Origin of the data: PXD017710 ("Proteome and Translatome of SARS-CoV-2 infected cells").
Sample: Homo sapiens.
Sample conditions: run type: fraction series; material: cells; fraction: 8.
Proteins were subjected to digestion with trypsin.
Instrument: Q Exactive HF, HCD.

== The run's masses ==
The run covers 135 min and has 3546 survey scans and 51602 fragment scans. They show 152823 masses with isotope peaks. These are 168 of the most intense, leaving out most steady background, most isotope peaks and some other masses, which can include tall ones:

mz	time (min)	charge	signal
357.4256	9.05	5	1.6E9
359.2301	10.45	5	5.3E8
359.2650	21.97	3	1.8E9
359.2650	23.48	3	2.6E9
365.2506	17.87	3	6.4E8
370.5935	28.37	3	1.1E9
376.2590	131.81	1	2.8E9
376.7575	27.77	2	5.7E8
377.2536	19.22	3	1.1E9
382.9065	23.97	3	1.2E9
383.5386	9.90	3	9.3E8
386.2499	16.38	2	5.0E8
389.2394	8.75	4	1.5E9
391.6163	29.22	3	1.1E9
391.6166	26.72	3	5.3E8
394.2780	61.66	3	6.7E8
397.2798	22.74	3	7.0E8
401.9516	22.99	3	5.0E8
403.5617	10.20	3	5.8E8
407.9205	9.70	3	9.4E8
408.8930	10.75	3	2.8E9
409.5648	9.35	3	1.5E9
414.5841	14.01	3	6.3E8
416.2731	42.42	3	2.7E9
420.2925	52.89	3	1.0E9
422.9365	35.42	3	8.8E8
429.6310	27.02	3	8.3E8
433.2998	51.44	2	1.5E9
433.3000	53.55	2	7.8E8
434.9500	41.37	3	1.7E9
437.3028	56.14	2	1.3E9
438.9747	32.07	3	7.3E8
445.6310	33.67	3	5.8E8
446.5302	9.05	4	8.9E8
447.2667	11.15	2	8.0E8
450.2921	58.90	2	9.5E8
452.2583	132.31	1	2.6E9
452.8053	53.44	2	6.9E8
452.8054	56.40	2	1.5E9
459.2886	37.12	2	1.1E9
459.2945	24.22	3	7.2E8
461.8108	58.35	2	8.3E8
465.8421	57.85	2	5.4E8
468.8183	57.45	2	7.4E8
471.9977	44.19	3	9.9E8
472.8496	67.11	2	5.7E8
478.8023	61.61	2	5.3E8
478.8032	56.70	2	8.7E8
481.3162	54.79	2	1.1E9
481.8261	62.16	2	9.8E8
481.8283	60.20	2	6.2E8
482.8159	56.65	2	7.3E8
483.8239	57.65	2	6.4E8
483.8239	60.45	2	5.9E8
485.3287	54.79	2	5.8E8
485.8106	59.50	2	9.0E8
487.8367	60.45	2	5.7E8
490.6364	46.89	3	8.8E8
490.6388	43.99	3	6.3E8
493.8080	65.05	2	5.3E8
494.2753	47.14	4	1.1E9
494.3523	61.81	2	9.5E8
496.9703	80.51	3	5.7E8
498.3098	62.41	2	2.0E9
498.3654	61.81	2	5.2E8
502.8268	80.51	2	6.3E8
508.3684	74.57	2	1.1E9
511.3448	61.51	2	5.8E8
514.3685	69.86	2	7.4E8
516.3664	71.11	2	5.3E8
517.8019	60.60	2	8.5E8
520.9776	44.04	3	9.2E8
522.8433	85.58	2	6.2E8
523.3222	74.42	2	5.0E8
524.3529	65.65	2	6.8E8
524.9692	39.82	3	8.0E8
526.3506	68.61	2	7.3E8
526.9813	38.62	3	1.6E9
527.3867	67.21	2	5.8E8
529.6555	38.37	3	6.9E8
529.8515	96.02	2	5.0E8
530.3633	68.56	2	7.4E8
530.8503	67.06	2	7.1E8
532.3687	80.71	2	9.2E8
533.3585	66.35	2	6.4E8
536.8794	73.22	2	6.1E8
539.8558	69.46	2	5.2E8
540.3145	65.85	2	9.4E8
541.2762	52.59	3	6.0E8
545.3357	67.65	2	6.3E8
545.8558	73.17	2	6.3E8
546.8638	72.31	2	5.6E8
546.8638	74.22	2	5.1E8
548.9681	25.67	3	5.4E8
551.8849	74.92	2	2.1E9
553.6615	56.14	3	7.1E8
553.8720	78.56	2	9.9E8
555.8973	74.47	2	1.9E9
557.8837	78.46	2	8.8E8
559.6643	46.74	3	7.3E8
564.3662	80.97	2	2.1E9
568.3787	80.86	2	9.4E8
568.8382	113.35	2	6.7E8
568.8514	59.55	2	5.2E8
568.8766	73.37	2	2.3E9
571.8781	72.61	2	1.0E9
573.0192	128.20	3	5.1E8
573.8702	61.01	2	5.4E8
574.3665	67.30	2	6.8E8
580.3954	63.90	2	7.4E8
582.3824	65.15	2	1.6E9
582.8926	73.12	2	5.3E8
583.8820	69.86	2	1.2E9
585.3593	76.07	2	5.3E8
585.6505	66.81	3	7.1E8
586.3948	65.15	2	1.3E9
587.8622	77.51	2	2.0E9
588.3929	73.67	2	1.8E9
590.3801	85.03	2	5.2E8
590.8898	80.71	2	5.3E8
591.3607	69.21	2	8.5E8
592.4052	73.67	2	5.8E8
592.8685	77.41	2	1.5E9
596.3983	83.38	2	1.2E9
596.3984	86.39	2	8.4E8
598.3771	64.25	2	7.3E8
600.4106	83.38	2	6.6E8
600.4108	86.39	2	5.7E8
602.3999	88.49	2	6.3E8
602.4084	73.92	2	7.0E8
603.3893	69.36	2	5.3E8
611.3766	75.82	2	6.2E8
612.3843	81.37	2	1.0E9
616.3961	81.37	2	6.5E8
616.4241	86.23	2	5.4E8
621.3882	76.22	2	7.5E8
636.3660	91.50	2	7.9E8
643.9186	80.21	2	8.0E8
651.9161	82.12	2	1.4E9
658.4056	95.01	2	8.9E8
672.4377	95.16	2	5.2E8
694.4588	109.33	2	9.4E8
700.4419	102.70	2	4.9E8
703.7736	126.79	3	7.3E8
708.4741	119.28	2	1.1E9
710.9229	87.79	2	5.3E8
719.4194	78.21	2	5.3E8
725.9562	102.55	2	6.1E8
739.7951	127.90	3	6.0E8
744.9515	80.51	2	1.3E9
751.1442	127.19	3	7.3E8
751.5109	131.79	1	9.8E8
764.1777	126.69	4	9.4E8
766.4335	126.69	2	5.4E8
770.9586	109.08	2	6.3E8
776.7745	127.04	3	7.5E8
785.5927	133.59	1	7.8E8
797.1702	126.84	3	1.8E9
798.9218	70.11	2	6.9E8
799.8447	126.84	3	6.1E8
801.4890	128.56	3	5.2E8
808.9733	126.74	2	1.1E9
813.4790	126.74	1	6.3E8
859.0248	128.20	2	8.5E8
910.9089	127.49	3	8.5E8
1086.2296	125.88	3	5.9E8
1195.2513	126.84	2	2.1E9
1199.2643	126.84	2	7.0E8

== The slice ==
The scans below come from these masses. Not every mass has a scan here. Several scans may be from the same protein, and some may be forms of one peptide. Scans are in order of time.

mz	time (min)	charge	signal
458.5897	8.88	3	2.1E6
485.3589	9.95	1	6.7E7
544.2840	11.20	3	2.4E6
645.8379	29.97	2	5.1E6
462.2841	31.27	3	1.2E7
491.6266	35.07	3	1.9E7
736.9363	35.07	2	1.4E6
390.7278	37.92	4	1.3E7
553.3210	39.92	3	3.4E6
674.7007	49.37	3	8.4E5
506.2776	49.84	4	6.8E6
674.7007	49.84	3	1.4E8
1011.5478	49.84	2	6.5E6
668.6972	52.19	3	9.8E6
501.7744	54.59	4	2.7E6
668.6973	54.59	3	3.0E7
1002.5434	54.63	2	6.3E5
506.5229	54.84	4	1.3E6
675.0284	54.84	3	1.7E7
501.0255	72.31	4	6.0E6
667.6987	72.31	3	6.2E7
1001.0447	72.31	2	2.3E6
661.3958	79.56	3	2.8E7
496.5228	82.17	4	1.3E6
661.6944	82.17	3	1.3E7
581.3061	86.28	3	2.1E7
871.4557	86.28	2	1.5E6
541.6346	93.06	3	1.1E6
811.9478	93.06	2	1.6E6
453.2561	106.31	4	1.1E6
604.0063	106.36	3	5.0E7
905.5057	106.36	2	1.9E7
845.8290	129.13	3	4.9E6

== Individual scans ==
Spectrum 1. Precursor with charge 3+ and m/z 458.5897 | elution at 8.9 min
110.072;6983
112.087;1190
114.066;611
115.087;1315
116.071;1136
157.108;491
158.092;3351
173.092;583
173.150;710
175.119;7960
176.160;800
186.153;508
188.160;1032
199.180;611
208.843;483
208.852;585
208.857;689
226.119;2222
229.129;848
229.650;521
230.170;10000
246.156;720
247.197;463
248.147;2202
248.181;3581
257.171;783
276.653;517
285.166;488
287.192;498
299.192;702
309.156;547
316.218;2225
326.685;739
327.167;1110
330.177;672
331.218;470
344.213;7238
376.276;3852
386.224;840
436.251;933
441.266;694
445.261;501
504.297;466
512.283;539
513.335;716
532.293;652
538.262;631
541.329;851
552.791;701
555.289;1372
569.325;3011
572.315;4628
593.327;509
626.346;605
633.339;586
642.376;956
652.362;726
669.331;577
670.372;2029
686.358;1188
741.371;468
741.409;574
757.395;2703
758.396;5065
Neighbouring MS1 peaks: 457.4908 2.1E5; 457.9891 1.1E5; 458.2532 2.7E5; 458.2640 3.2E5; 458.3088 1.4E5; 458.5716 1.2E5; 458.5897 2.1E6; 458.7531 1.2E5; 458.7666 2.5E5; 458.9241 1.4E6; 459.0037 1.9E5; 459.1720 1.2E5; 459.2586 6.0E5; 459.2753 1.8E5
Matches:
1. [TMT6plex]-TNSTNNHK[TMT6plex] | 98%
Protein: Neuroplastin (NPTN, Q9Y639)
Fragment ions:
110.072,Imm-H
230.170,intact tag
257.171,y2++
331.218,b1
376.276,y1
445.261,b2
504.297,a3
513.335,y2
532.293,b3
633.339,b4

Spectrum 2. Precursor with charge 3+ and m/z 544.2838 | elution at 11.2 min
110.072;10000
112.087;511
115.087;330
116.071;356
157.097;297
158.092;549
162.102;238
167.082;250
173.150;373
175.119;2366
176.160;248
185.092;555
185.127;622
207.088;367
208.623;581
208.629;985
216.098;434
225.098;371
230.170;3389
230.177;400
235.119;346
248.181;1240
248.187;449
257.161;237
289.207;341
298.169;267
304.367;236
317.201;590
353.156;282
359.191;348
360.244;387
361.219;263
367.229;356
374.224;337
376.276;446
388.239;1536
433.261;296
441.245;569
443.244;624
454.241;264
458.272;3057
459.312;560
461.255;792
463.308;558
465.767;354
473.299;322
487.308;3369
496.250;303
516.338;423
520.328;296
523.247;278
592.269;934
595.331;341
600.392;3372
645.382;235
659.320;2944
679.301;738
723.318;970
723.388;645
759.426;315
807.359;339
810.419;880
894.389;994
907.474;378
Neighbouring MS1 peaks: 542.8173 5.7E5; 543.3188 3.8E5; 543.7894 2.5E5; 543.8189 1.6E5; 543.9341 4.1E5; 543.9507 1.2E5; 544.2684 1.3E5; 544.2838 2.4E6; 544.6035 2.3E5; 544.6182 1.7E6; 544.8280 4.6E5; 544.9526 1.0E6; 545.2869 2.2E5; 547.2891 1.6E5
Matches:
1. [TMT6plex]-SAVLHSQSS[Dehydrated]SSSSR | 65%
2. [TMT6plex]-SAVLHSQS[Dehydrated]SSSSSR | 5%
Positional isomers that this scan does not fully resolve.
Protein: Chromodomain-helicase-DNA-binding protein 1-like (CHD1L, Q86WJ1), if the peptide is right
Fragment ions for the first candidate:
110.072,Imm-H
112.087,Imm-R-NH3
158.092,y1-NH3
175.119,y1
207.088,int(HS-H2O)
216.098,int(SQ)
225.098,int(HS)
230.170,intact tag
289.207,a1
317.201,b1
353.156,int(HSQ)
360.244,a2
388.239,b2
459.312,a3
487.308,b3
523.247,y5
592.269,y6
600.392,b4
679.301,y7
807.359,y8
894.389,y9

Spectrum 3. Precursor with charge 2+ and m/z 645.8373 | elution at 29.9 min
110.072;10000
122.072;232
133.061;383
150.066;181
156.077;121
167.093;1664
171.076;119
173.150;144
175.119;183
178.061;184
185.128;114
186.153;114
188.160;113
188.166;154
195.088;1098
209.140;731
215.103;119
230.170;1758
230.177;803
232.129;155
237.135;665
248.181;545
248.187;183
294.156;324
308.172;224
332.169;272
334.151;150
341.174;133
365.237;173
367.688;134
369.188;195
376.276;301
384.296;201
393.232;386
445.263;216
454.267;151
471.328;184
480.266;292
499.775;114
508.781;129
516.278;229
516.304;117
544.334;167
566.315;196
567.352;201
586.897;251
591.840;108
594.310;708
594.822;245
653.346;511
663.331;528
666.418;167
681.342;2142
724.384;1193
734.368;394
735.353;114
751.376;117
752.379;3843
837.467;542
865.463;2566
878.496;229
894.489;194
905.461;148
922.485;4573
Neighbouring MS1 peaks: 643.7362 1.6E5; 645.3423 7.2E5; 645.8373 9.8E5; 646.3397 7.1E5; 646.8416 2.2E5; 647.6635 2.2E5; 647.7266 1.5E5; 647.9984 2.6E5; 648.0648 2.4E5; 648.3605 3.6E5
Matches:
1. [TMT6plex]-YSNSALGHVN | 99%
Protein: Reticulon-4 (RTN4, Q9NQC3)
Fragment ions:
110.072,Imm-H
133.061,y1
167.093,int(GH-CO)
185.128,int(AL)
195.088,int(GH)
209.140,int(HV-CO)
215.103,y2-NH3
230.170,intact tag
232.129,y2
237.135,int(HV)
294.156,int(GHV)
308.172,int(LGH)
365.237,a1
369.188,y3
393.232,b1
480.266,b2
566.315,a3
594.310,b3
653.346,a4
663.331,b4-H2O
681.342,b4
724.384,a5
734.368,b5-H2O
735.353,b5-NH3
752.379,b5
837.467,a6
865.463,b6
894.489,a7
905.461,b7-NH3
922.485,b7

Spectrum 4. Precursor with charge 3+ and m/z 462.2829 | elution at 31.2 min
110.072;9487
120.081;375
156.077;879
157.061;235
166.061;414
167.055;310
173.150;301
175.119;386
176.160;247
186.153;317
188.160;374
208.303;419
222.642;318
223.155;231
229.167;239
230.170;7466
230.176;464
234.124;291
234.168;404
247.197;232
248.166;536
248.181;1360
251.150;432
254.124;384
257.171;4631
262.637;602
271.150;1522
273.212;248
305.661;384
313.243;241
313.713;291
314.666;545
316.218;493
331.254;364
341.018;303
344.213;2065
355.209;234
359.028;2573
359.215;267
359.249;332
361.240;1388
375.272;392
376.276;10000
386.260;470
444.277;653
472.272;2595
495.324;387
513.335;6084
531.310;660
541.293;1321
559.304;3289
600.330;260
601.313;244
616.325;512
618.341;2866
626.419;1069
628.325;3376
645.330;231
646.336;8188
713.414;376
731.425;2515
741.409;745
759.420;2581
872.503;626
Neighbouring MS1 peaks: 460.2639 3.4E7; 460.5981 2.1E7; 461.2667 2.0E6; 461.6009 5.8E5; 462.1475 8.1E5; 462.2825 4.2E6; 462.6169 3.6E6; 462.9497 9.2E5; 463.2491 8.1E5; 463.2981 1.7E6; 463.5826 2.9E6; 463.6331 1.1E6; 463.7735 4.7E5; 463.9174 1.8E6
Matches:
1. [TMT6plex]-NQSSLLHK[TMT6plex] | 99%
Protein: Chromodomain-helicase-DNA-binding protein 1-like (CHD1L, Q86WJ1)
Fragment ions:
110.072,Imm-H
223.155,int(LH-CO)
230.170,intact tag
251.150,int(LH)
257.171,y2++
313.713,y3++
316.218,a1
344.213,b1
359.249,y1-NH3
376.276,y1
444.277,a2
472.272,b2
495.324,y2-H2O
513.335,y2
531.310,a3
541.293,b3-H2O
559.304,b3
618.341,a4
626.419,y3
628.325,b4-H2O
646.336,b4
731.425,a5
741.409,b5-H2O
759.420,b5
872.503,b6

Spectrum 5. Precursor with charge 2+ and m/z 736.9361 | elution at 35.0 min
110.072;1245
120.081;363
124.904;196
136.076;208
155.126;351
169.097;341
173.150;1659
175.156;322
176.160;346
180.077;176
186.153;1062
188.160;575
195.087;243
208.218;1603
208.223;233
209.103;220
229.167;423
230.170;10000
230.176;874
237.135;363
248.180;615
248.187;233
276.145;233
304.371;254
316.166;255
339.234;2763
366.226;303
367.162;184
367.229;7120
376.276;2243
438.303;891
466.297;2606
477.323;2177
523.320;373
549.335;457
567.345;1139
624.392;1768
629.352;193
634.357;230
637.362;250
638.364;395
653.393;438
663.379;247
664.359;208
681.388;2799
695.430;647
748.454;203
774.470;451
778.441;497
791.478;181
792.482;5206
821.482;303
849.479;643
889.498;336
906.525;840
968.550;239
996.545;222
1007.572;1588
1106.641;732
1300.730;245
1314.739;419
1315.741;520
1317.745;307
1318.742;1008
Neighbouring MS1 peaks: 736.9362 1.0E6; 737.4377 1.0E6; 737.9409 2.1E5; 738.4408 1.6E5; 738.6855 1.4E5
Matches:
1. [TMT6plex]-HVTNPAFTK[TMT6plex] | 99%
Protein: SWI/SNF complex subunit SMARCC1 (SMARCC1, Q92922)
Fragment ions:
110.072,Imm-H
120.081,Imm-F
169.097,int(PA)
230.170,intact tag
316.166,int(PAF)
339.234,a1
367.229,b1
376.276,y1
438.303,a2
466.297,b2
477.323,y2
549.335,b3-H2O
567.345,b3
624.392,y3
653.393,a4
663.379,b4-H2O
664.359,b4-NH3
681.388,b4
695.430,y4
774.470,y5-H2O
778.441,b5
792.482,y5
821.482,a6
849.479,b6
889.498,y6-NH3
906.525,y6
968.550,a7
996.545,b7
1007.572,y7
1106.641,y8

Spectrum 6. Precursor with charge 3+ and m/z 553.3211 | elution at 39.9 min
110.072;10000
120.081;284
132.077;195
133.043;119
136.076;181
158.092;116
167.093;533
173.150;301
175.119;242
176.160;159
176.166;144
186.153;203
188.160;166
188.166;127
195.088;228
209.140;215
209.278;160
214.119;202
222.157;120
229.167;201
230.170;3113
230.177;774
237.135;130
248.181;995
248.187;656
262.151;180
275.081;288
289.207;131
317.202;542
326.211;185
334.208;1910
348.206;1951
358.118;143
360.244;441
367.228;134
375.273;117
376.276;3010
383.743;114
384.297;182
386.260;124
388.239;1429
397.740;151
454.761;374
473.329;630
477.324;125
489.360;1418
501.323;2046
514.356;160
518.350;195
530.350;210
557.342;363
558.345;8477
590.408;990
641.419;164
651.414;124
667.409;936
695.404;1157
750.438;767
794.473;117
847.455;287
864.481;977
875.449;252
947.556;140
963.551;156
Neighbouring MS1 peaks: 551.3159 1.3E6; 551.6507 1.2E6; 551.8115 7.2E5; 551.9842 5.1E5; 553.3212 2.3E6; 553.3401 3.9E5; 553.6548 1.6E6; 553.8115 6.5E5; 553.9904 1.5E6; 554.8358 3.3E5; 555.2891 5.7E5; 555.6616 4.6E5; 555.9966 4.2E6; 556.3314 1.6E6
Matches:
1. [TMT6plex]-SALGHVNC[Carbamidomethyl]TIK[TMT6plex] | 99%
Protein: Reticulon-4 (RTN4, Q9NQC3)
Fragment ions:
110.072,Imm-H
133.043,Imm-C(cam)
167.093,int(GH-CO)
195.088,int(GH)
209.140,int(HV-CO)
214.119,int(VN)
230.170,intact tag
237.135,int(HV)
275.081,int(NC[Carbamidomethyl])
289.207,a1
317.202,b1
348.206,b5++
360.244,a2
376.276,y1
388.239,b2
397.740,b6++
454.761,b7++
473.329,a3
489.360,y2
501.323,b3
530.350,a4
558.345,b4
590.408,y3
667.409,a5
695.404,b5
750.438,y4
794.473,b6
847.455,y5-NH3
864.481,y5
963.551,y6

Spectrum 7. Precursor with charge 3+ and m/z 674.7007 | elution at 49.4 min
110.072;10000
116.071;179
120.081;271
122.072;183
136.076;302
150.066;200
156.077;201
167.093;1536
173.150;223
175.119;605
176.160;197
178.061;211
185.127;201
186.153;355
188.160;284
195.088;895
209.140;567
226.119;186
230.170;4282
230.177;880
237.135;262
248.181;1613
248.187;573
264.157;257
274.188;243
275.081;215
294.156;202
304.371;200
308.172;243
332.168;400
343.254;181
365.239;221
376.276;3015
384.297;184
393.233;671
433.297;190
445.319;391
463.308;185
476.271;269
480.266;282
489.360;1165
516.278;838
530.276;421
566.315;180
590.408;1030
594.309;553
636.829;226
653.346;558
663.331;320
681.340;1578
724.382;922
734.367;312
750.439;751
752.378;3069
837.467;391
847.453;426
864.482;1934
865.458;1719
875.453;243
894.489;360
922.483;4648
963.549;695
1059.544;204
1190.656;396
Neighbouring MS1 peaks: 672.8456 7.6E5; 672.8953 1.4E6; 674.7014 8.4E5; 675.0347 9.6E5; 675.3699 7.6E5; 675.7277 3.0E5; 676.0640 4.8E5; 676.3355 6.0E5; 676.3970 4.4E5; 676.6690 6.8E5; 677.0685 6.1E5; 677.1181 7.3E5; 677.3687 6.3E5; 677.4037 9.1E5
Against scan 6, this peptide measures about 364.14 Da heavier. Recurring here: that scan's y1, y2, y3, y4, y5 and y6. Moved by the same mass: that scan's b1 to 681.340 (b4 here), b2 to 752.378 (b5 here), b3 to 865.458 (b6 here), b4 to 922.483 (b7 here), b5 to 1059.544 (b8 here).
Matches:
1. [TMT6plex]-YSNSALGHVNC[Carbamidomethyl]TIK[TMT6plex] | 99%
Protein: Reticulon-4 (RTN4, Q9NQC3)
Fragment ions:
110.072,Imm-H
136.076,Imm-Y
167.093,int(GH-CO)
185.127,int(AL)
195.088,int(GH)
209.140,int(HV-CO)
230.170,intact tag
237.135,int(HV)
275.081,int(NC[Carbamidomethyl])
294.156,int(GHV)
308.172,int(LGH)
365.239,a1
376.276,y1
393.233,b1
480.266,b2
489.360,y2
530.276,b8++
566.315,a3
590.408,y3
594.309,b3
636.829,b10++
653.346,a4
663.331,b4-H2O
681.340,b4
724.382,a5
734.367,b5-H2O
750.439,y4
752.378,b5
837.467,a6
847.453,b6-H2O
864.482,y5
865.458,b6
894.489,a7
922.483,b7
963.549,y6
1059.544,b8

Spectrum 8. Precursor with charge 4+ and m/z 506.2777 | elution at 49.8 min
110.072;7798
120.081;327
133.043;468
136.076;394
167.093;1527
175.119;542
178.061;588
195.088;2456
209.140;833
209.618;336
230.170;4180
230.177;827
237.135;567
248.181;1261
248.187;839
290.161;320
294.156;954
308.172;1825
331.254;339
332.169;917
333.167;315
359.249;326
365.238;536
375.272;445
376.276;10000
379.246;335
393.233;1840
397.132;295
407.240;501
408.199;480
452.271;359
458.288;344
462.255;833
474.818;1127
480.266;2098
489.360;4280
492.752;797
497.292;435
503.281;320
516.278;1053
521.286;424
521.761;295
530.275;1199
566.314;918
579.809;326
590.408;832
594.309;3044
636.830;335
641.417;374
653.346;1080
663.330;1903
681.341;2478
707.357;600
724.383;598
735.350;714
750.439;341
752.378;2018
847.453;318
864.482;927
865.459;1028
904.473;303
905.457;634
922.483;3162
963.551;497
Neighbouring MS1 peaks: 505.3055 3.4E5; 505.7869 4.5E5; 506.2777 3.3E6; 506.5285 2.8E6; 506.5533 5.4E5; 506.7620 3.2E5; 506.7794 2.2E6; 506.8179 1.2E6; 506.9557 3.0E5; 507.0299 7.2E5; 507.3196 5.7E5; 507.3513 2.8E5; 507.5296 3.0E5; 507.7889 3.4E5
The same neutral mass as scan 7, at another charge and at about the same time. Recurring here: scan 7's b8++, b10++, y1, y2, y3, y4, y5 and y6.
Matches:
1. [TMT6plex]-YSNSALGHVNC[Carbamidomethyl]TIK[TMT6plex] | 99%
Protein: Reticulon-4 (RTN4, Q9NQC3)
Fragment ions:
110.072,Imm-H
133.043,Imm-C(cam)
136.076,Imm-Y
167.093,int(GH-CO)
195.088,int(GH)
209.140,int(HV-CO)
230.170,intact tag
237.135,int(HV)
294.156,int(GHV)
308.172,int(LGH)
359.249,y1-NH3
365.238,a1
376.276,y1
393.233,b1
407.240,int(LGHV)
408.199,int(GHVN)
452.271,a2
462.255,b2-H2O
480.266,b2
489.360,y2
521.761,b8-NH3++
530.275,b8++
566.314,a3
579.809,b9++
590.408,y3
594.309,b3
636.830,b10++
653.346,a4
663.330,b4-H2O
681.341,b4
724.383,a5
735.350,b5-NH3
750.439,y4
752.378,b5
847.453,b6-H2O
864.482,y5
865.459,b6
904.473,b7-H2O
905.457,b7-NH3
922.483,b7
963.551,y6

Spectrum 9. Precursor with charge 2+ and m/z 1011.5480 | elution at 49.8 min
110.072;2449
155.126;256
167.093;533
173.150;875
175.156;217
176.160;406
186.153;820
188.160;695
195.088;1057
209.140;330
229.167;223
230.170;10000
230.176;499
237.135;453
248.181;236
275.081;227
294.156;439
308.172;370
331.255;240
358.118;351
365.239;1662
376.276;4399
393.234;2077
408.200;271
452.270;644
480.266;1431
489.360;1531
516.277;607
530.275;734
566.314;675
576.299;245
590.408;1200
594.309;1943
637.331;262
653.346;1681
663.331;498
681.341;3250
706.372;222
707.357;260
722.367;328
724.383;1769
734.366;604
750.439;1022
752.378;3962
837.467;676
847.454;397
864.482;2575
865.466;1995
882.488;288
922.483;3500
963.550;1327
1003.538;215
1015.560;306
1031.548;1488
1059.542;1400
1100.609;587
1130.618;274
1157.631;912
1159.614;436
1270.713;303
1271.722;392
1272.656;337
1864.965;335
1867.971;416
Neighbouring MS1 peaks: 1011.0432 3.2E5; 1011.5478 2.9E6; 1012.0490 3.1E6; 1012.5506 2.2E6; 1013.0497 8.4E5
Same neutral mass as scan 8, at another charge and at about the same time. The peaks in common include that scan's b7, b8++, y1, y2, y3, y4, y5 and y6.
Matches:
1. [TMT6plex]-YSNSALGHVNC[Carbamidomethyl]TIK[TMT6plex] | 99%
Protein: Reticulon-4 (RTN4, Q9NQC3)
Fragment ions:
110.072,Imm-H
167.093,int(GH-CO)
195.088,int(GH)
209.140,int(HV-CO)
230.170,intact tag
237.135,int(HV)
275.081,int(NC[Carbamidomethyl])
294.156,int(GHV)
308.172,int(LGH)
365.239,a1
376.276,y1
393.234,b1
408.200,int(GHVN)
452.270,a2
480.266,b2
489.360,y2
530.275,b8++
566.314,a3
576.299,b3-H2O
590.408,y3
594.309,b3
653.346,a4
663.331,b4-H2O
681.341,b4
724.383,a5
734.366,b5-H2O
750.439,y4
752.378,b5
837.467,a6
847.454,b6-H2O
864.482,y5
865.466,b6
922.483,b7
963.550,y6
1031.548,a8
1059.542,b8
1100.609,y7
1157.631,y8
1270.713,y9
1271.722,y9 isotope
1272.656,b10

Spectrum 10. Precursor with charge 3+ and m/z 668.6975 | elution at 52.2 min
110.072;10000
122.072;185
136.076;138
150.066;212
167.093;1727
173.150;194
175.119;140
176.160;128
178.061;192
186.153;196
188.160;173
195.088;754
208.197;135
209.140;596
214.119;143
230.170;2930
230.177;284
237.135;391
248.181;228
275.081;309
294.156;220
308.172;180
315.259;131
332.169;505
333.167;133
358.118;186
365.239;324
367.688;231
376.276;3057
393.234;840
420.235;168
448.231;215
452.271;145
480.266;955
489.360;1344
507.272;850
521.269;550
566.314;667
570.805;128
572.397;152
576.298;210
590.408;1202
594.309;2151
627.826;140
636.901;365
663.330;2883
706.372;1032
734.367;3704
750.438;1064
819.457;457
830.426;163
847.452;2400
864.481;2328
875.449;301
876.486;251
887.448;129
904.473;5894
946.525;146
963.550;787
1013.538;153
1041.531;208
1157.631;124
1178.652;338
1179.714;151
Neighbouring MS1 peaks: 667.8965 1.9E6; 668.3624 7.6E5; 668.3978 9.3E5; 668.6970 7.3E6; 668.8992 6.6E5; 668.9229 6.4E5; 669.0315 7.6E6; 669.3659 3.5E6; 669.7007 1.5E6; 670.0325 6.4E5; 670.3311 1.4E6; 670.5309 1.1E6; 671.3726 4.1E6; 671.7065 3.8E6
Against scan 7, the neutral mass is about 18.01 Da lighter. Recurring here: scan 7's b2, b3, y1, y2, y3, y4, y5 and y6. Shifted by that mass: scan 7's b4 to 663.330, b5 to 734.367, b6 to 847.452, b7 to 904.473, b8 to 1041.531.
Matches:
1. [TMT6plex]-YSNS[Dehydrated]ALGHVNC[Carbamidomethyl]TIK[TMT6plex] | 90%
Protein: Reticulon-4 (RTN4, Q9NQC3)
Fragment ions:
110.072,Imm-H
136.076,Imm-Y
167.093,int(GH-CO)
195.088,int(GH)
209.140,int(HV-CO)
214.119,int(VN)
230.170,intact tag
237.135,int(HV)
275.081,int(NC[Carbamidomethyl])
294.156,int(GHV)
308.172,int(LGH)
365.239,a1
376.276,y1
393.234,b1
452.271,a2
480.266,b2
489.360,y2
521.269,b8++
566.314,a3
570.805,b9++
572.397,y3-H2O
576.298,b3-H2O
590.408,y3
594.309,b3
627.826,b10++
663.330,b4
706.372,a5
734.367,b5
750.438,y4
819.457,a6
830.426,b6-NH3
847.452,b6
864.481,y5
887.448,b7-NH3
904.473,b7
946.525,y6-NH3
963.550,y6
1013.538,a8
1041.531,b8
1157.631,y8

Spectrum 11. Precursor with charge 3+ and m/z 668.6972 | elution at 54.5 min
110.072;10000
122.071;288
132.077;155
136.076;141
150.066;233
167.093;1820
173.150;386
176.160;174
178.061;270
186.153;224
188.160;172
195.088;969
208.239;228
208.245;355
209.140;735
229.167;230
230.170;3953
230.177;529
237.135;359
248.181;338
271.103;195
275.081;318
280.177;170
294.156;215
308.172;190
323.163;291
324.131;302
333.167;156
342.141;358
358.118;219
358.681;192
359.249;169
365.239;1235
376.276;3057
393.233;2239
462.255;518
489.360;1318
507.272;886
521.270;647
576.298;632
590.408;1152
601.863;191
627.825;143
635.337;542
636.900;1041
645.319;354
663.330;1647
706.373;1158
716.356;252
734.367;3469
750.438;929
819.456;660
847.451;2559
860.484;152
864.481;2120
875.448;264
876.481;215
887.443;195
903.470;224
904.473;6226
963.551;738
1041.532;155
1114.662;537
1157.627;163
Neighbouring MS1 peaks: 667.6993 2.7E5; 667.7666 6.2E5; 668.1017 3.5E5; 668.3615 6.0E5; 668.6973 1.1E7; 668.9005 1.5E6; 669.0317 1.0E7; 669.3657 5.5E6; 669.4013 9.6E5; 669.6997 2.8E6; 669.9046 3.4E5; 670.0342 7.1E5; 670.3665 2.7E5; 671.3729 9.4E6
The same precursor as scan 10, but 2 min later. A modification may sit on another residue here, which would move the fragments between the two sites. Recurring here: that scan's b10++, y1, y2, y3, y4, y5, y6 and y8.
Matches:
1. [TMT6plex]-YS[Dehydrated]NSALGHVNC[Carbamidomethyl]TIK[TMT6plex] | 85%
2. [TMT6plex]-YSNS[Dehydrated]ALGHVNC[Carbamidomethyl]TIK[TMT6plex] | 5%
Positional isomers that this scan does not fully resolve.
Protein: Reticulon-4 (RTN4, Q9NQC3)
Fragment ions for the first candidate:
110.072,Imm-H
136.076,Imm-Y
167.093,int(GH-CO)
195.088,int(GH)
209.140,int(HV-CO)
230.170,intact tag
237.135,int(HV)
271.103,int(S[Dehydrated]NS)
275.081,int(NC[Carbamidomethyl])
294.156,int(GHV)
308.172,int(LGH)
342.141,int(S[Dehydrated]NSA)
359.249,y1-NH3
365.239,a1
376.276,y1
393.233,b1
462.255,b2
489.360,y2
521.270,b8++
576.298,b3
590.408,y3
627.825,b10++
635.337,a4
645.319,b4-H2O
663.330,b4
706.373,a5
716.356,b5-H2O
734.367,b5
750.438,y4
819.456,a6
847.451,b6
864.481,y5
876.481,a7
887.443,b7-NH3
904.473,b7
963.551,y6
1041.532,b8
1157.627,y8

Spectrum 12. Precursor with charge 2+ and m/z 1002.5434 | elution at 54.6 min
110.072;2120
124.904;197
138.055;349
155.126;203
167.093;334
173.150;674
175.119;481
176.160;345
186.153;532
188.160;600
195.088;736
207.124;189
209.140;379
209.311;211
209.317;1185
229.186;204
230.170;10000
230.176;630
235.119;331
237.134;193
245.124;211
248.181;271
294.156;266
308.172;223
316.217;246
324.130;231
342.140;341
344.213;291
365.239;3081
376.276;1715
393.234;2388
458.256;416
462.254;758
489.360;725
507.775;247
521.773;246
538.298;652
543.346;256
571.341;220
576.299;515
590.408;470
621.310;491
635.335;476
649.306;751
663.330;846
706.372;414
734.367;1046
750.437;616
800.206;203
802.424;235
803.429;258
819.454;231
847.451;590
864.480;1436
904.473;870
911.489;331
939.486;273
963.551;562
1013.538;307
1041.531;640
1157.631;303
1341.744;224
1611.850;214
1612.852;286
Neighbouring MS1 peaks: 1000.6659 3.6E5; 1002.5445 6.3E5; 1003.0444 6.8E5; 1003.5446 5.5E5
Same neutral mass as scan 10, in a different charge state, but 2 min later. A modification may sit on another residue here, which would move the fragments between the two sites. The peaks in common include scan 10's b8, y1, y2, y3, y4, y5, y6 and y8.
Matches:
1. [TMT6plex]-YS[Dehydrated]NSALGHVNC[Carbamidomethyl]TIK[TMT6plex] | 85%
2. [TMT6plex]-YSNS[Dehydrated]ALGHVNC[Carbamidomethyl]TIK[TMT6plex] | 5%
Positional isomers that this scan does not fully resolve.
Protein: Reticulon-4 (RTN4, Q9NQC3)
Fragment ions for the first candidate:
110.072,Imm-H
167.093,int(GH-CO)
195.088,int(GH)
209.140,int(HV-CO)
230.170,intact tag
237.134,int(HV)
294.156,int(GHV)
308.172,int(LGH)
342.140,int(S[Dehydrated]NSA)
365.239,a1
376.276,y1
393.234,b1
462.254,b2
489.360,y2
576.299,b3
590.408,y3
635.335,a4
663.330,b4
706.372,a5
734.367,b5
750.437,y4
819.454,a6
847.451,b6
864.480,y5
904.473,b7
963.551,y6
1013.538,a8
1041.531,b8
1157.631,y8
1341.744,y10
1611.850,y13
1612.852,y13 isotope

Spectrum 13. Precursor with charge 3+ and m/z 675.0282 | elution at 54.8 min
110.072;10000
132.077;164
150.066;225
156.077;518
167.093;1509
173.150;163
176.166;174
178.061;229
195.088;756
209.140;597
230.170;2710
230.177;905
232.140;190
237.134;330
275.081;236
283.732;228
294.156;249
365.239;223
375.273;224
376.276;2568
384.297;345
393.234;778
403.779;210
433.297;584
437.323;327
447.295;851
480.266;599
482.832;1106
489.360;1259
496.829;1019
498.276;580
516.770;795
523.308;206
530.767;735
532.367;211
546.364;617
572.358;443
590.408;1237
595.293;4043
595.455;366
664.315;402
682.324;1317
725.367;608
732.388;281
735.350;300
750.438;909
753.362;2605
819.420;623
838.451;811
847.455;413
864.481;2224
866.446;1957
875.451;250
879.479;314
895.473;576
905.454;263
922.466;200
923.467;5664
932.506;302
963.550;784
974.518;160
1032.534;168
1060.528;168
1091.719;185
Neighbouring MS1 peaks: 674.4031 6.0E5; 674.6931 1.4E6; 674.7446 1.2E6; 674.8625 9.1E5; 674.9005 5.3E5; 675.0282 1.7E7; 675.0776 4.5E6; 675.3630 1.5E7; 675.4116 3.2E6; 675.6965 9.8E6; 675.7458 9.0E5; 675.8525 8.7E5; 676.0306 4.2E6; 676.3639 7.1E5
Compared with scan 8, this peptide measures about 0.98 Da heavier. Shared peaks include scan 8's b1, b2, y1, y2, y3, y4, y5 and y6. Moved by the same mass: scan 8's b3 to 595.293, b4 to 682.324, b5 to 753.362, b6 to 866.446, b7 to 923.467.
Matches:
1. [TMT6plex]-YSN[Deamidated]SALGHVNC[Carbamidomethyl]TIK[TMT6plex] | 99%
Protein: Reticulon-4 (RTN4, Q9NQC3)
Fragment ions:
110.072,Imm-H
167.093,int(GH-CO)
195.088,int(GH)
209.140,int(HV-CO)
230.170,intact tag
237.134,int(HV)
275.081,int(NC[Carbamidomethyl])
294.156,int(GHV)
365.239,a1
376.276,y1
393.234,b1
480.266,b2
489.360,y2
530.767,b8++
590.408,y3
595.293,b3
664.315,b4-H2O
682.324,b4
725.367,a5
735.350,b5-H2O
750.438,y4
753.362,b5
838.451,a6
847.455,y5-NH3
864.481,y5
866.446,b6
895.473,a7
905.454,b7-H2O
923.467,b7
963.550,y6
1032.534,a8
1060.528,b8

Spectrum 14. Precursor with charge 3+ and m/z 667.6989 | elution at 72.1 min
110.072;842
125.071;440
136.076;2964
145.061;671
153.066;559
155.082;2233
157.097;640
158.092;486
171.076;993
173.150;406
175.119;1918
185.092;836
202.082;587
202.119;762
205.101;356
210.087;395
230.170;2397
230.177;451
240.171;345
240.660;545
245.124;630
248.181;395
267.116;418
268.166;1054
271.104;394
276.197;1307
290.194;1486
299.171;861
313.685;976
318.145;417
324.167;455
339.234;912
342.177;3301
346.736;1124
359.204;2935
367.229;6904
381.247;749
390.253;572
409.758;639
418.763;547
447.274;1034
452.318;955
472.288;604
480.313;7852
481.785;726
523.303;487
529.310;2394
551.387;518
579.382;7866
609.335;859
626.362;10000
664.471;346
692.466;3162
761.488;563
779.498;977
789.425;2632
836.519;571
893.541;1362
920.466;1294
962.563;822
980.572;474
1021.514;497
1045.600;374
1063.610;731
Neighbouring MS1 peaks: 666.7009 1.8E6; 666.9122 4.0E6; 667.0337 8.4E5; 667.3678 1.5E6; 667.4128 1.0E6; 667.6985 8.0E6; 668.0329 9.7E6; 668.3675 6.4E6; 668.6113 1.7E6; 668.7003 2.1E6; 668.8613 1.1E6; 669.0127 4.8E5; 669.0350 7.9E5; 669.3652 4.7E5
Matches:
1. [TMT6plex]-HIVLSGGSTMYPGLPSR | 99%
Protein: Actin-related protein 2 (ACTR2, P61160)
Fragment ions:
110.072,Imm-H
136.076,Imm-Y
145.061,int(SG)
155.082,int(PG)
157.097,int(PS-CO)
158.092,y1-NH3
175.119,y1
185.092,int(PS)
202.082,int(SGG)
230.170,intact tag
240.660,b2++
245.124,y2-NH3
268.166,int(PGL)
290.194,b3++
313.685,y6++
318.145,int(YPG)
339.234,a1
342.177,y3-NH3
346.736,b4++
359.204,y3
367.229,b1
381.247,b5-H2O++
390.253,b5++
409.758,b6-H2O++
418.763,b6++
447.274,b7++
452.318,a2
472.288,y4
480.313,b2
481.785,b8-H2O++
529.310,y5
551.387,a3
579.382,b3
609.335,y6-NH3
626.362,y6
664.471,a4
692.466,b4
761.488,b5-H2O
779.498,b5
789.425,y7
836.519,b6
893.541,b7
920.466,y8
962.563,b8-H2O
980.572,b8
1021.514,y9
1063.610,b9-H2O

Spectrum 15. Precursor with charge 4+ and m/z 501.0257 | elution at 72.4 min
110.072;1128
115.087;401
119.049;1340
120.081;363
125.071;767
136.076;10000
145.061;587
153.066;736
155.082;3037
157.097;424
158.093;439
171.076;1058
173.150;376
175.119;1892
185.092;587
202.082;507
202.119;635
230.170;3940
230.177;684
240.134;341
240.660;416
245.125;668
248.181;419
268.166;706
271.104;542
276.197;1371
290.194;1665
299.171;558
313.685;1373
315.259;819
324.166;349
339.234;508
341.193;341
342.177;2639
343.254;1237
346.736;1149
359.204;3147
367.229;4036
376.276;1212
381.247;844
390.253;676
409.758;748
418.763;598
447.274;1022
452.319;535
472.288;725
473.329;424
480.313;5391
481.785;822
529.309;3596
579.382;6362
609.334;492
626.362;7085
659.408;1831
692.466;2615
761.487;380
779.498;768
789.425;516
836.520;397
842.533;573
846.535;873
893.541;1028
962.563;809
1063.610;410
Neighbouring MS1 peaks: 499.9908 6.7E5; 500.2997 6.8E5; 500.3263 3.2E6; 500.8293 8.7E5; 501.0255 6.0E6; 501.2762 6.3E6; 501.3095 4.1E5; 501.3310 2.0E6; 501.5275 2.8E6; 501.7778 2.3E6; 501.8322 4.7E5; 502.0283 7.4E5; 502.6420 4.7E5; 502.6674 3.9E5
Same neutral mass as scan 14, at another charge and at about the same time. The peaks in common include scan 14's b7++, y1, y3, y4, y5, y6, y6++ and y7.
Matches:
1. [TMT6plex]-HIVLSGGSTMYPGLPSR | 99%
Protein: Actin-related protein 2 (ACTR2, P61160)
Fragment ions:
110.072,Imm-H
136.076,Imm-Y
145.061,int(SG)
155.082,int(PG)
157.097,int(PS-CO)
158.093,y1-NH3
175.119,y1
185.092,int(PS)
202.082,int(SGG)
230.170,intact tag
240.660,b2++
245.125,y2-NH3
268.166,int(PGL)
290.194,b3++
313.685,y6++
339.234,a1
341.193,y3-H2O
342.177,y3-NH3
346.736,b4++
359.204,y3
367.229,b1
381.247,b5-H2O++
390.253,b5++
409.758,b6-H2O++
418.763,b6++
447.274,b7++
452.319,a2
472.288,y4
480.313,b2
481.785,b8-H2O++
529.309,y5
579.382,b3
609.334,y6-NH3
626.362,y6
692.466,b4
761.487,b5-H2O
779.498,b5
789.425,y7
836.520,b6
893.541,b7
962.563,b8-H2O
1063.610,b9-H2O

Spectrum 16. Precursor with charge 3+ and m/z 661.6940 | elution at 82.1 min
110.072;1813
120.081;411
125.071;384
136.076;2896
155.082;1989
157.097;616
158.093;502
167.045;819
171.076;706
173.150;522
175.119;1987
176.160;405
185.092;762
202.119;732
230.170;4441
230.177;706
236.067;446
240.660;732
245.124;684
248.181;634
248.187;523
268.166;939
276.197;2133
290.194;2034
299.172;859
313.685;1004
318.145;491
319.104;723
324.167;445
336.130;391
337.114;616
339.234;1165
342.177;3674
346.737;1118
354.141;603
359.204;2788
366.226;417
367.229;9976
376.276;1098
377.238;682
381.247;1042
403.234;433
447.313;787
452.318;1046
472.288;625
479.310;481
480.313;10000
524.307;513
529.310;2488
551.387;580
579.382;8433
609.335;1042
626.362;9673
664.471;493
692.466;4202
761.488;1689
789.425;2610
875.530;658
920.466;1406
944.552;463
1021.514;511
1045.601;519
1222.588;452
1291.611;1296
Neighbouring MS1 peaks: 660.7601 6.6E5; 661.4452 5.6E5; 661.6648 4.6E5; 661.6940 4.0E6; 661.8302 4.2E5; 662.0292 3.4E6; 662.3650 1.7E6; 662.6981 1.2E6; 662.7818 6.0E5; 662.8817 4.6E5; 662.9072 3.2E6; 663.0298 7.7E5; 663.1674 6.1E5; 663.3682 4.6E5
Compared with scan 15, this peptide measures about 18.01 Da lighter. The peaks in common include that scan's b4++, y1, y3, y4, y5, y6, y6++ and y7. Shifted by that mass, divided by the ion's charge: that scan's b5 to 761.488, b5++ to 381.247, b7 to 875.530.
Matches:
1. [TMT6plex]-HIVLS[Dehydrated]GGSTMYPGLPSR | 90%
Protein: Actin-related protein 2 (ACTR2, P61160)
Fragment ions:
110.072,Imm-H
136.076,Imm-Y
155.082,int(PG)
157.097,int(PS-CO)
158.093,y1-NH3
175.119,y1
185.092,int(PS)
230.170,intact tag
240.660,b2++
245.124,y2-NH3
268.166,int(PGL)
290.194,b3++
313.685,y6++
318.145,int(YPG)
339.234,a1
342.177,y3-NH3
346.737,b4++
359.204,y3
367.229,b1
381.247,b5++
452.318,a2
472.288,y4
480.313,b2
529.310,y5
551.387,a3
579.382,b3
609.335,y6-NH3
626.362,y6
664.471,a4
692.466,b4
761.488,b5
789.425,y7
875.530,b7
920.466,y8
944.552,b8-H2O
1021.514,y9
1045.601,b9-H2O
1222.588,y12
1291.611,y13

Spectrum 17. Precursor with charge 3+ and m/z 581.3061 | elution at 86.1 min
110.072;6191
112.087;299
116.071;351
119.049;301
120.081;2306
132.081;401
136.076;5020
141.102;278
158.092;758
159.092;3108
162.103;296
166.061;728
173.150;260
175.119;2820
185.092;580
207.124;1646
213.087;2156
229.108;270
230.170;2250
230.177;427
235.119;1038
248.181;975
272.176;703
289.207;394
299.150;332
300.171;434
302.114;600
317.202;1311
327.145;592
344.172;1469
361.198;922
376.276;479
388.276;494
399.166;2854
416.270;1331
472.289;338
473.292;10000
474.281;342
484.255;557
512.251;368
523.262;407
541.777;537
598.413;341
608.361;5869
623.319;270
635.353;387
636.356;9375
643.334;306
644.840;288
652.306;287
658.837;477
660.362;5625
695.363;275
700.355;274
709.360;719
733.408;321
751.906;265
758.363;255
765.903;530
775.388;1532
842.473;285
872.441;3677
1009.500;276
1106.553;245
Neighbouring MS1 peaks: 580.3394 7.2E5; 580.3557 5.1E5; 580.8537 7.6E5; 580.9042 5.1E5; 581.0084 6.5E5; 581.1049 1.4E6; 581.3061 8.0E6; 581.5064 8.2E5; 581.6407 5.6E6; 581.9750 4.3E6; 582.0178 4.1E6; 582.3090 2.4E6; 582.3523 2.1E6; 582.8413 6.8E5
Matches:
1. [TMT6plex]-SVGYPHPDWIWR | 99%
Protein: Neuroplastin (NPTN, Q9Y639)
Fragment ions:
110.072,Imm-H
112.087,Imm-R-NH3
136.076,Imm-Y
158.092,y1-NH3
159.092,Imm-W
175.119,y1
185.092,int(PD-CO)
207.124,int(PH-CO)
213.087,int(PD)
230.170,intact tag
235.119,int(PH)
272.176,int(WI-CO)
289.207,a1
300.171,int(WI)
302.114,int(DW)
317.202,b1
344.172,y2-NH3
361.198,y2
388.276,a2
399.166,int(PDW)
416.270,b2
473.292,b3
474.281,y3
512.251,int(PDWI)
541.777,b8++
608.361,a4
636.356,b4
643.334,y4-NH3
660.362,y4
733.408,b5
758.363,y5-NH3
775.388,y5
872.441,y6
1009.500,y7
1106.553,y8

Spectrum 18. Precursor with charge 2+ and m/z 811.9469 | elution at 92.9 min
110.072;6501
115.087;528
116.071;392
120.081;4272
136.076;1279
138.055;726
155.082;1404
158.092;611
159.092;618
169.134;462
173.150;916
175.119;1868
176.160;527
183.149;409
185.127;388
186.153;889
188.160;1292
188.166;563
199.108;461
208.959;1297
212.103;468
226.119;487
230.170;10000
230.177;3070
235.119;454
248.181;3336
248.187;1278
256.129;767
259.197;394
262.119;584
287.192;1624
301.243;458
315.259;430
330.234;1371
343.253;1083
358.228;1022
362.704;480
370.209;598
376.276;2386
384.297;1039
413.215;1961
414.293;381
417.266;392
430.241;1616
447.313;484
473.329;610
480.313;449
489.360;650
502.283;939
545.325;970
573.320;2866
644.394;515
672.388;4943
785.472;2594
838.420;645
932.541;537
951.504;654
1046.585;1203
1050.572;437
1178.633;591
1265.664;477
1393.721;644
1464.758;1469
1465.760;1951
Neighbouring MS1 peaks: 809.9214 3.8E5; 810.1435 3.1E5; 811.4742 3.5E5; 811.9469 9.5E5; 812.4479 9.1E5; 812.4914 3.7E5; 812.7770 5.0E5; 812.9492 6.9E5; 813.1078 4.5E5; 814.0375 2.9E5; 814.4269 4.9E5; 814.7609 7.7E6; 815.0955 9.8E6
Matches:
1. [TMT6plex]-GASGAVIFNFPGTR | 99%
Protein: E3 ubiquitin-protein ligase RNF128 (RNF128, Q8TEB7)
Fragment ions:
120.081,Imm-F
158.092,y1-NH3
175.119,y1
230.170,intact tag
256.129,int(PGT)
259.197,a1
287.192,b1
330.234,a2
358.228,b2
413.215,y4-NH3
417.266,a3
430.241,y4
502.283,b4
545.325,a5
573.320,b5
644.394,a6
672.388,b6
785.472,b7
838.420,y7
932.541,b8
951.504,y8
1046.585,b9
1050.572,y9
1178.633,y11
1265.664,y12

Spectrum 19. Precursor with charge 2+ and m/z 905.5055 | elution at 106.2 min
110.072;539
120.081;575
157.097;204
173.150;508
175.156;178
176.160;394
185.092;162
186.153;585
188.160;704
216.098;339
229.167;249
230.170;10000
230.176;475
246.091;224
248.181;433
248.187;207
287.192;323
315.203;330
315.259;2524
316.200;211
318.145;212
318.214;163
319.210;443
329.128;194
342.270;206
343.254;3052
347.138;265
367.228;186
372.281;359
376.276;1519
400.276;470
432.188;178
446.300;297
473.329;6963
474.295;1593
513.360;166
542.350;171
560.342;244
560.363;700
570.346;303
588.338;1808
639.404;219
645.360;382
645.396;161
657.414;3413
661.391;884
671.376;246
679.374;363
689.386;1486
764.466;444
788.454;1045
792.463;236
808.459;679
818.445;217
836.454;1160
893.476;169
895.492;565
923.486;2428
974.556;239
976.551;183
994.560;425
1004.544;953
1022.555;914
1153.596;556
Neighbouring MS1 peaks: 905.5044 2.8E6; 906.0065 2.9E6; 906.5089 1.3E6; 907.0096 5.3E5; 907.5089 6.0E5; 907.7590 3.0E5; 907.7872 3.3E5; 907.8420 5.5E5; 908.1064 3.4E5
Matches:
1. [TMT6plex]-IMNTFSVMPSPK[TMT6plex] | 99%
Protein: Tubulin beta-2A chain (TUBB2A, Q13885) (or a close relative)
Fragment ions:
120.081,Imm-F
157.097,int(PS-CO)
185.092,int(PS)
216.098,int(NT)
230.170,intact tag
246.091,int(MN)
315.259,a1
329.128,int(MNT-H2O)
343.254,b1
347.138,int(MNT)
376.276,y1
446.300,a2
473.329,y2
474.295,b2
542.350,y3-H2O
560.342,a3
560.363,y3
588.338,b3
639.404,y4-H2O
657.414,y4
661.391,a4
671.376,b4-H2O
689.386,b4
788.454,y5
808.459,a5
818.445,b5-H2O
836.454,b5
895.492,a6
923.486,b6
974.556,y7
994.560,a7
1004.544,b7-H2O
1022.555,b7
1153.596,b8

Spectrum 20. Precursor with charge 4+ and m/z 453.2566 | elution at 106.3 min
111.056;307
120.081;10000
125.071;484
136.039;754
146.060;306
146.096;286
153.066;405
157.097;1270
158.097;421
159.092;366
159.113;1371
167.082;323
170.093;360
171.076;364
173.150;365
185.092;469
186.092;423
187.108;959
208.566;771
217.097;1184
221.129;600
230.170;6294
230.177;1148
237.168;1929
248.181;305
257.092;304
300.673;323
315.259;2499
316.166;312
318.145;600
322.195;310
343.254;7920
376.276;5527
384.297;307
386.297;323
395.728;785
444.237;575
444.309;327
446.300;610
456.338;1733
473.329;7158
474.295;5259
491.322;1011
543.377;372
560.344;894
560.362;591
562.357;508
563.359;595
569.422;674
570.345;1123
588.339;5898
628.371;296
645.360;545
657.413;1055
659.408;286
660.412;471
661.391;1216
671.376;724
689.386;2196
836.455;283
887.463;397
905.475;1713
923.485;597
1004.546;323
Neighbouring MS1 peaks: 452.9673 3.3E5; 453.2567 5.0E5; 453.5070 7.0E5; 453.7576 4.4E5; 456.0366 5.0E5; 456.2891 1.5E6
The same neutral mass as scan 19, in a different charge state and at about the same time. The peaks in common include that scan's b3, b4, b5, b6, y1, y2, y3 and y4.
Matches:
1. [TMT6plex]-IMNTFSVMPSPK[TMT6plex] | 99%
Protein: Tubulin beta-2A chain (TUBB2A, Q13885) (or a close relative)
Fragment ions:
120.081,Imm-F
157.097,int(PS-CO)
159.113,int(SV-CO)
167.082,int(PS-H2O)
185.092,int(PS)
187.108,int(SV)
230.170,intact tag
237.168,y2++
315.259,a1
343.254,b1
376.276,y1
446.300,a2
473.329,y2
474.295,b2
560.344,a3
560.362,y3
588.339,b3
657.413,y4
661.391,a4
671.376,b4-H2O
689.386,b4
836.455,b5
905.475,b6-H2O
923.485,b6
1004.546,b7-H2O

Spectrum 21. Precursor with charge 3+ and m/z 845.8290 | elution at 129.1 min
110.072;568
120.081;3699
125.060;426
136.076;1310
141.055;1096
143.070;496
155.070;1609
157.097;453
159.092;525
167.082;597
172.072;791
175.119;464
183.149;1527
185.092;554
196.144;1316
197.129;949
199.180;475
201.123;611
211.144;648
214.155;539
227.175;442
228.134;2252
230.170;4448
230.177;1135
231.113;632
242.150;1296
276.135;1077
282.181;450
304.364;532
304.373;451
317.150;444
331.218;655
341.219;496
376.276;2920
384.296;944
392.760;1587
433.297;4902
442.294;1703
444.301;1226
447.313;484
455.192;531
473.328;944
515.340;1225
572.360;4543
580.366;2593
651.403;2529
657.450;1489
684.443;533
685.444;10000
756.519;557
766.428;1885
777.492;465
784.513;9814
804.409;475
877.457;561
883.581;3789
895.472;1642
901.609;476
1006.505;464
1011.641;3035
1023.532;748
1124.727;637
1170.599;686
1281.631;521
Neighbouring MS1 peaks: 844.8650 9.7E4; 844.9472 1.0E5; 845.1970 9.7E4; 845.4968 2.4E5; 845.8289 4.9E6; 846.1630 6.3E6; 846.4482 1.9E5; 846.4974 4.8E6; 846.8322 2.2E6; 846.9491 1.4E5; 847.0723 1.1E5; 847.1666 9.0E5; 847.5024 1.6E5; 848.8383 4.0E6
Matches:
1. [TMT6plex]-TLAGLVVQLLQFQEDAFGK[TMT6plex] | 99%
Protein: SWI/SNF complex subunit SMARCC1 (SMARCC1, Q92922)
Fragment ions:
120.081,Imm-F
199.180,int(LL-CO)
214.155,int(QL-CO)
227.175,int(LL)
228.134,int(VQ)
230.170,intact tag
242.150,int(QL)
276.135,int(QF)
331.218,b1
341.219,int(VQL)
376.276,y1
433.297,y2
444.301,b2
515.340,b3
572.360,b4
580.366,y3
651.403,y4
657.450,a5
685.444,b5
756.519,a6
766.428,y5
784.513,b6
877.457,y6-H2O
883.581,b7
895.472,y6
1006.505,y7-NH3
1011.641,b8
1023.532,y7
1124.727,b9
1170.599,y8
1281.631,y9-NH3

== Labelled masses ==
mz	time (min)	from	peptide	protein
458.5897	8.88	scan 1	[TMT6plex]-TNSTNNHK[TMT6plex]	NPTN
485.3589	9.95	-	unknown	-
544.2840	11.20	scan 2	[TMT6plex]-SAVLHSQSS[Dehydrated]SSSSR (uncertain)	CHD1L, if the peptide is right
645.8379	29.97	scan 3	[TMT6plex]-YSNSALGHVN	RTN4
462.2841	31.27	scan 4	[TMT6plex]-NQSSLLHK[TMT6plex]	CHD1L
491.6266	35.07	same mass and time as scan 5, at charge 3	[TMT6plex]-HVTNPAFTK[TMT6plex]	SMARCC1
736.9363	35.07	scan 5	[TMT6plex]-HVTNPAFTK[TMT6plex]	SMARCC1
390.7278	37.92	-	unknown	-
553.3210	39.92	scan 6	[TMT6plex]-SALGHVNC[Carbamidomethyl]TIK[TMT6plex]	RTN4
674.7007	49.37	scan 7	[TMT6plex]-YSNSALGHVNC[Carbamidomethyl]TIK[TMT6plex]	RTN4
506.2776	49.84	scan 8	[TMT6plex]-YSNSALGHVNC[Carbamidomethyl]TIK[TMT6plex]	RTN4
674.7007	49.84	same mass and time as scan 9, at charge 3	[TMT6plex]-YSNSALGHVNC[Carbamidomethyl]TIK[TMT6plex]	RTN4
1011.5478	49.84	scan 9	[TMT6plex]-YSNSALGHVNC[Carbamidomethyl]TIK[TMT6plex]	RTN4
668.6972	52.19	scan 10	[TMT6plex]-YSNS[Dehydrated]ALGHVNC[Carbamidomethyl]TIK[TMT6plex]	RTN4
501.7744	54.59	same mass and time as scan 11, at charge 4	[TMT6plex]-YS[Dehydrated]NSALGHVNC[Carbamidomethyl]TIK[TMT6plex] (site uncertain)	RTN4
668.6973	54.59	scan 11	[TMT6plex]-YS[Dehydrated]NSALGHVNC[Carbamidomethyl]TIK[TMT6plex] (site uncertain)	RTN4
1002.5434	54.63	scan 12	[TMT6plex]-YS[Dehydrated]NSALGHVNC[Carbamidomethyl]TIK[TMT6plex] (site uncertain)	RTN4
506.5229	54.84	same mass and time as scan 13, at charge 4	[TMT6plex]-YSN[Deamidated]SALGHVNC[Carbamidomethyl]TIK[TMT6plex]	RTN4
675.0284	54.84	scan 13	[TMT6plex]-YSN[Deamidated]SALGHVNC[Carbamidomethyl]TIK[TMT6plex]	RTN4
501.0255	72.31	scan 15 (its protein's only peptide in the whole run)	[TMT6plex]-HIVLSGGSTMYPGLPSR	ACTR2 (rests on one peptide)
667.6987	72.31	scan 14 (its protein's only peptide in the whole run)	[TMT6plex]-HIVLSGGSTMYPGLPSR	ACTR2 (rests on one peptide)
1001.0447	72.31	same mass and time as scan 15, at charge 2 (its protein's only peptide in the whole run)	[TMT6plex]-HIVLSGGSTMYPGLPSR	ACTR2 (rests on one peptide)
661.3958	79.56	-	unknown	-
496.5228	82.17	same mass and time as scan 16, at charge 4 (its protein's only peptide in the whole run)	[TMT6plex]-HIVLS[Dehydrated]GGSTMYPGLPSR	ACTR2 (rests on one peptide)
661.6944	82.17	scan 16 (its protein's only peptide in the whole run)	[TMT6plex]-HIVLS[Dehydrated]GGSTMYPGLPSR	ACTR2 (rests on one peptide)
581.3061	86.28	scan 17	[TMT6plex]-SVGYPHPDWIWR	NPTN
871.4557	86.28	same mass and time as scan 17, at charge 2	[TMT6plex]-SVGYPHPDWIWR	NPTN
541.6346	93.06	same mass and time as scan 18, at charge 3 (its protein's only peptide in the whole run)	[TMT6plex]-GASGAVIFNFPGTR	RNF128 (rests on one peptide)
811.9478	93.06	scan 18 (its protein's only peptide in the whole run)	[TMT6plex]-GASGAVIFNFPGTR	RNF128 (rests on one peptide)
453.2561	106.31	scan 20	[TMT6plex]-IMNTFSVMPSPK[TMT6plex]	TUBB2A (or a close relative)
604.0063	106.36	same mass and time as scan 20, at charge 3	[TMT6plex]-IMNTFSVMPSPK[TMT6plex]	TUBB2A (or a close relative)
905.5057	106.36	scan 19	[TMT6plex]-IMNTFSVMPSPK[TMT6plex]	TUBB2A (or a close relative)
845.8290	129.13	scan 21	[TMT6plex]-TLAGLVVQLLQFQEDAFGK[TMT6plex]	SMARCC1

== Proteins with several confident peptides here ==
- Scans 1 and 17: 2 peptides of Neuroplastin (NPTN, Q9Y639). These scans cover residues 261-272 and 381-388 of its 398 residues.
- Scans 3, 6, 7, 8, 9, 10, 11, 12 and 13: 3 peptides of Reticulon-4 (RTN4, Q9NQC3). These scans cover residues 1091-1104 of its 1192 residues.
- Scans 5 and 21: 2 peptides of SWI/SNF complex subunit SMARCC1 (SMARCC1, Q92922). These scans cover residues 76-103 of its 1105 residues.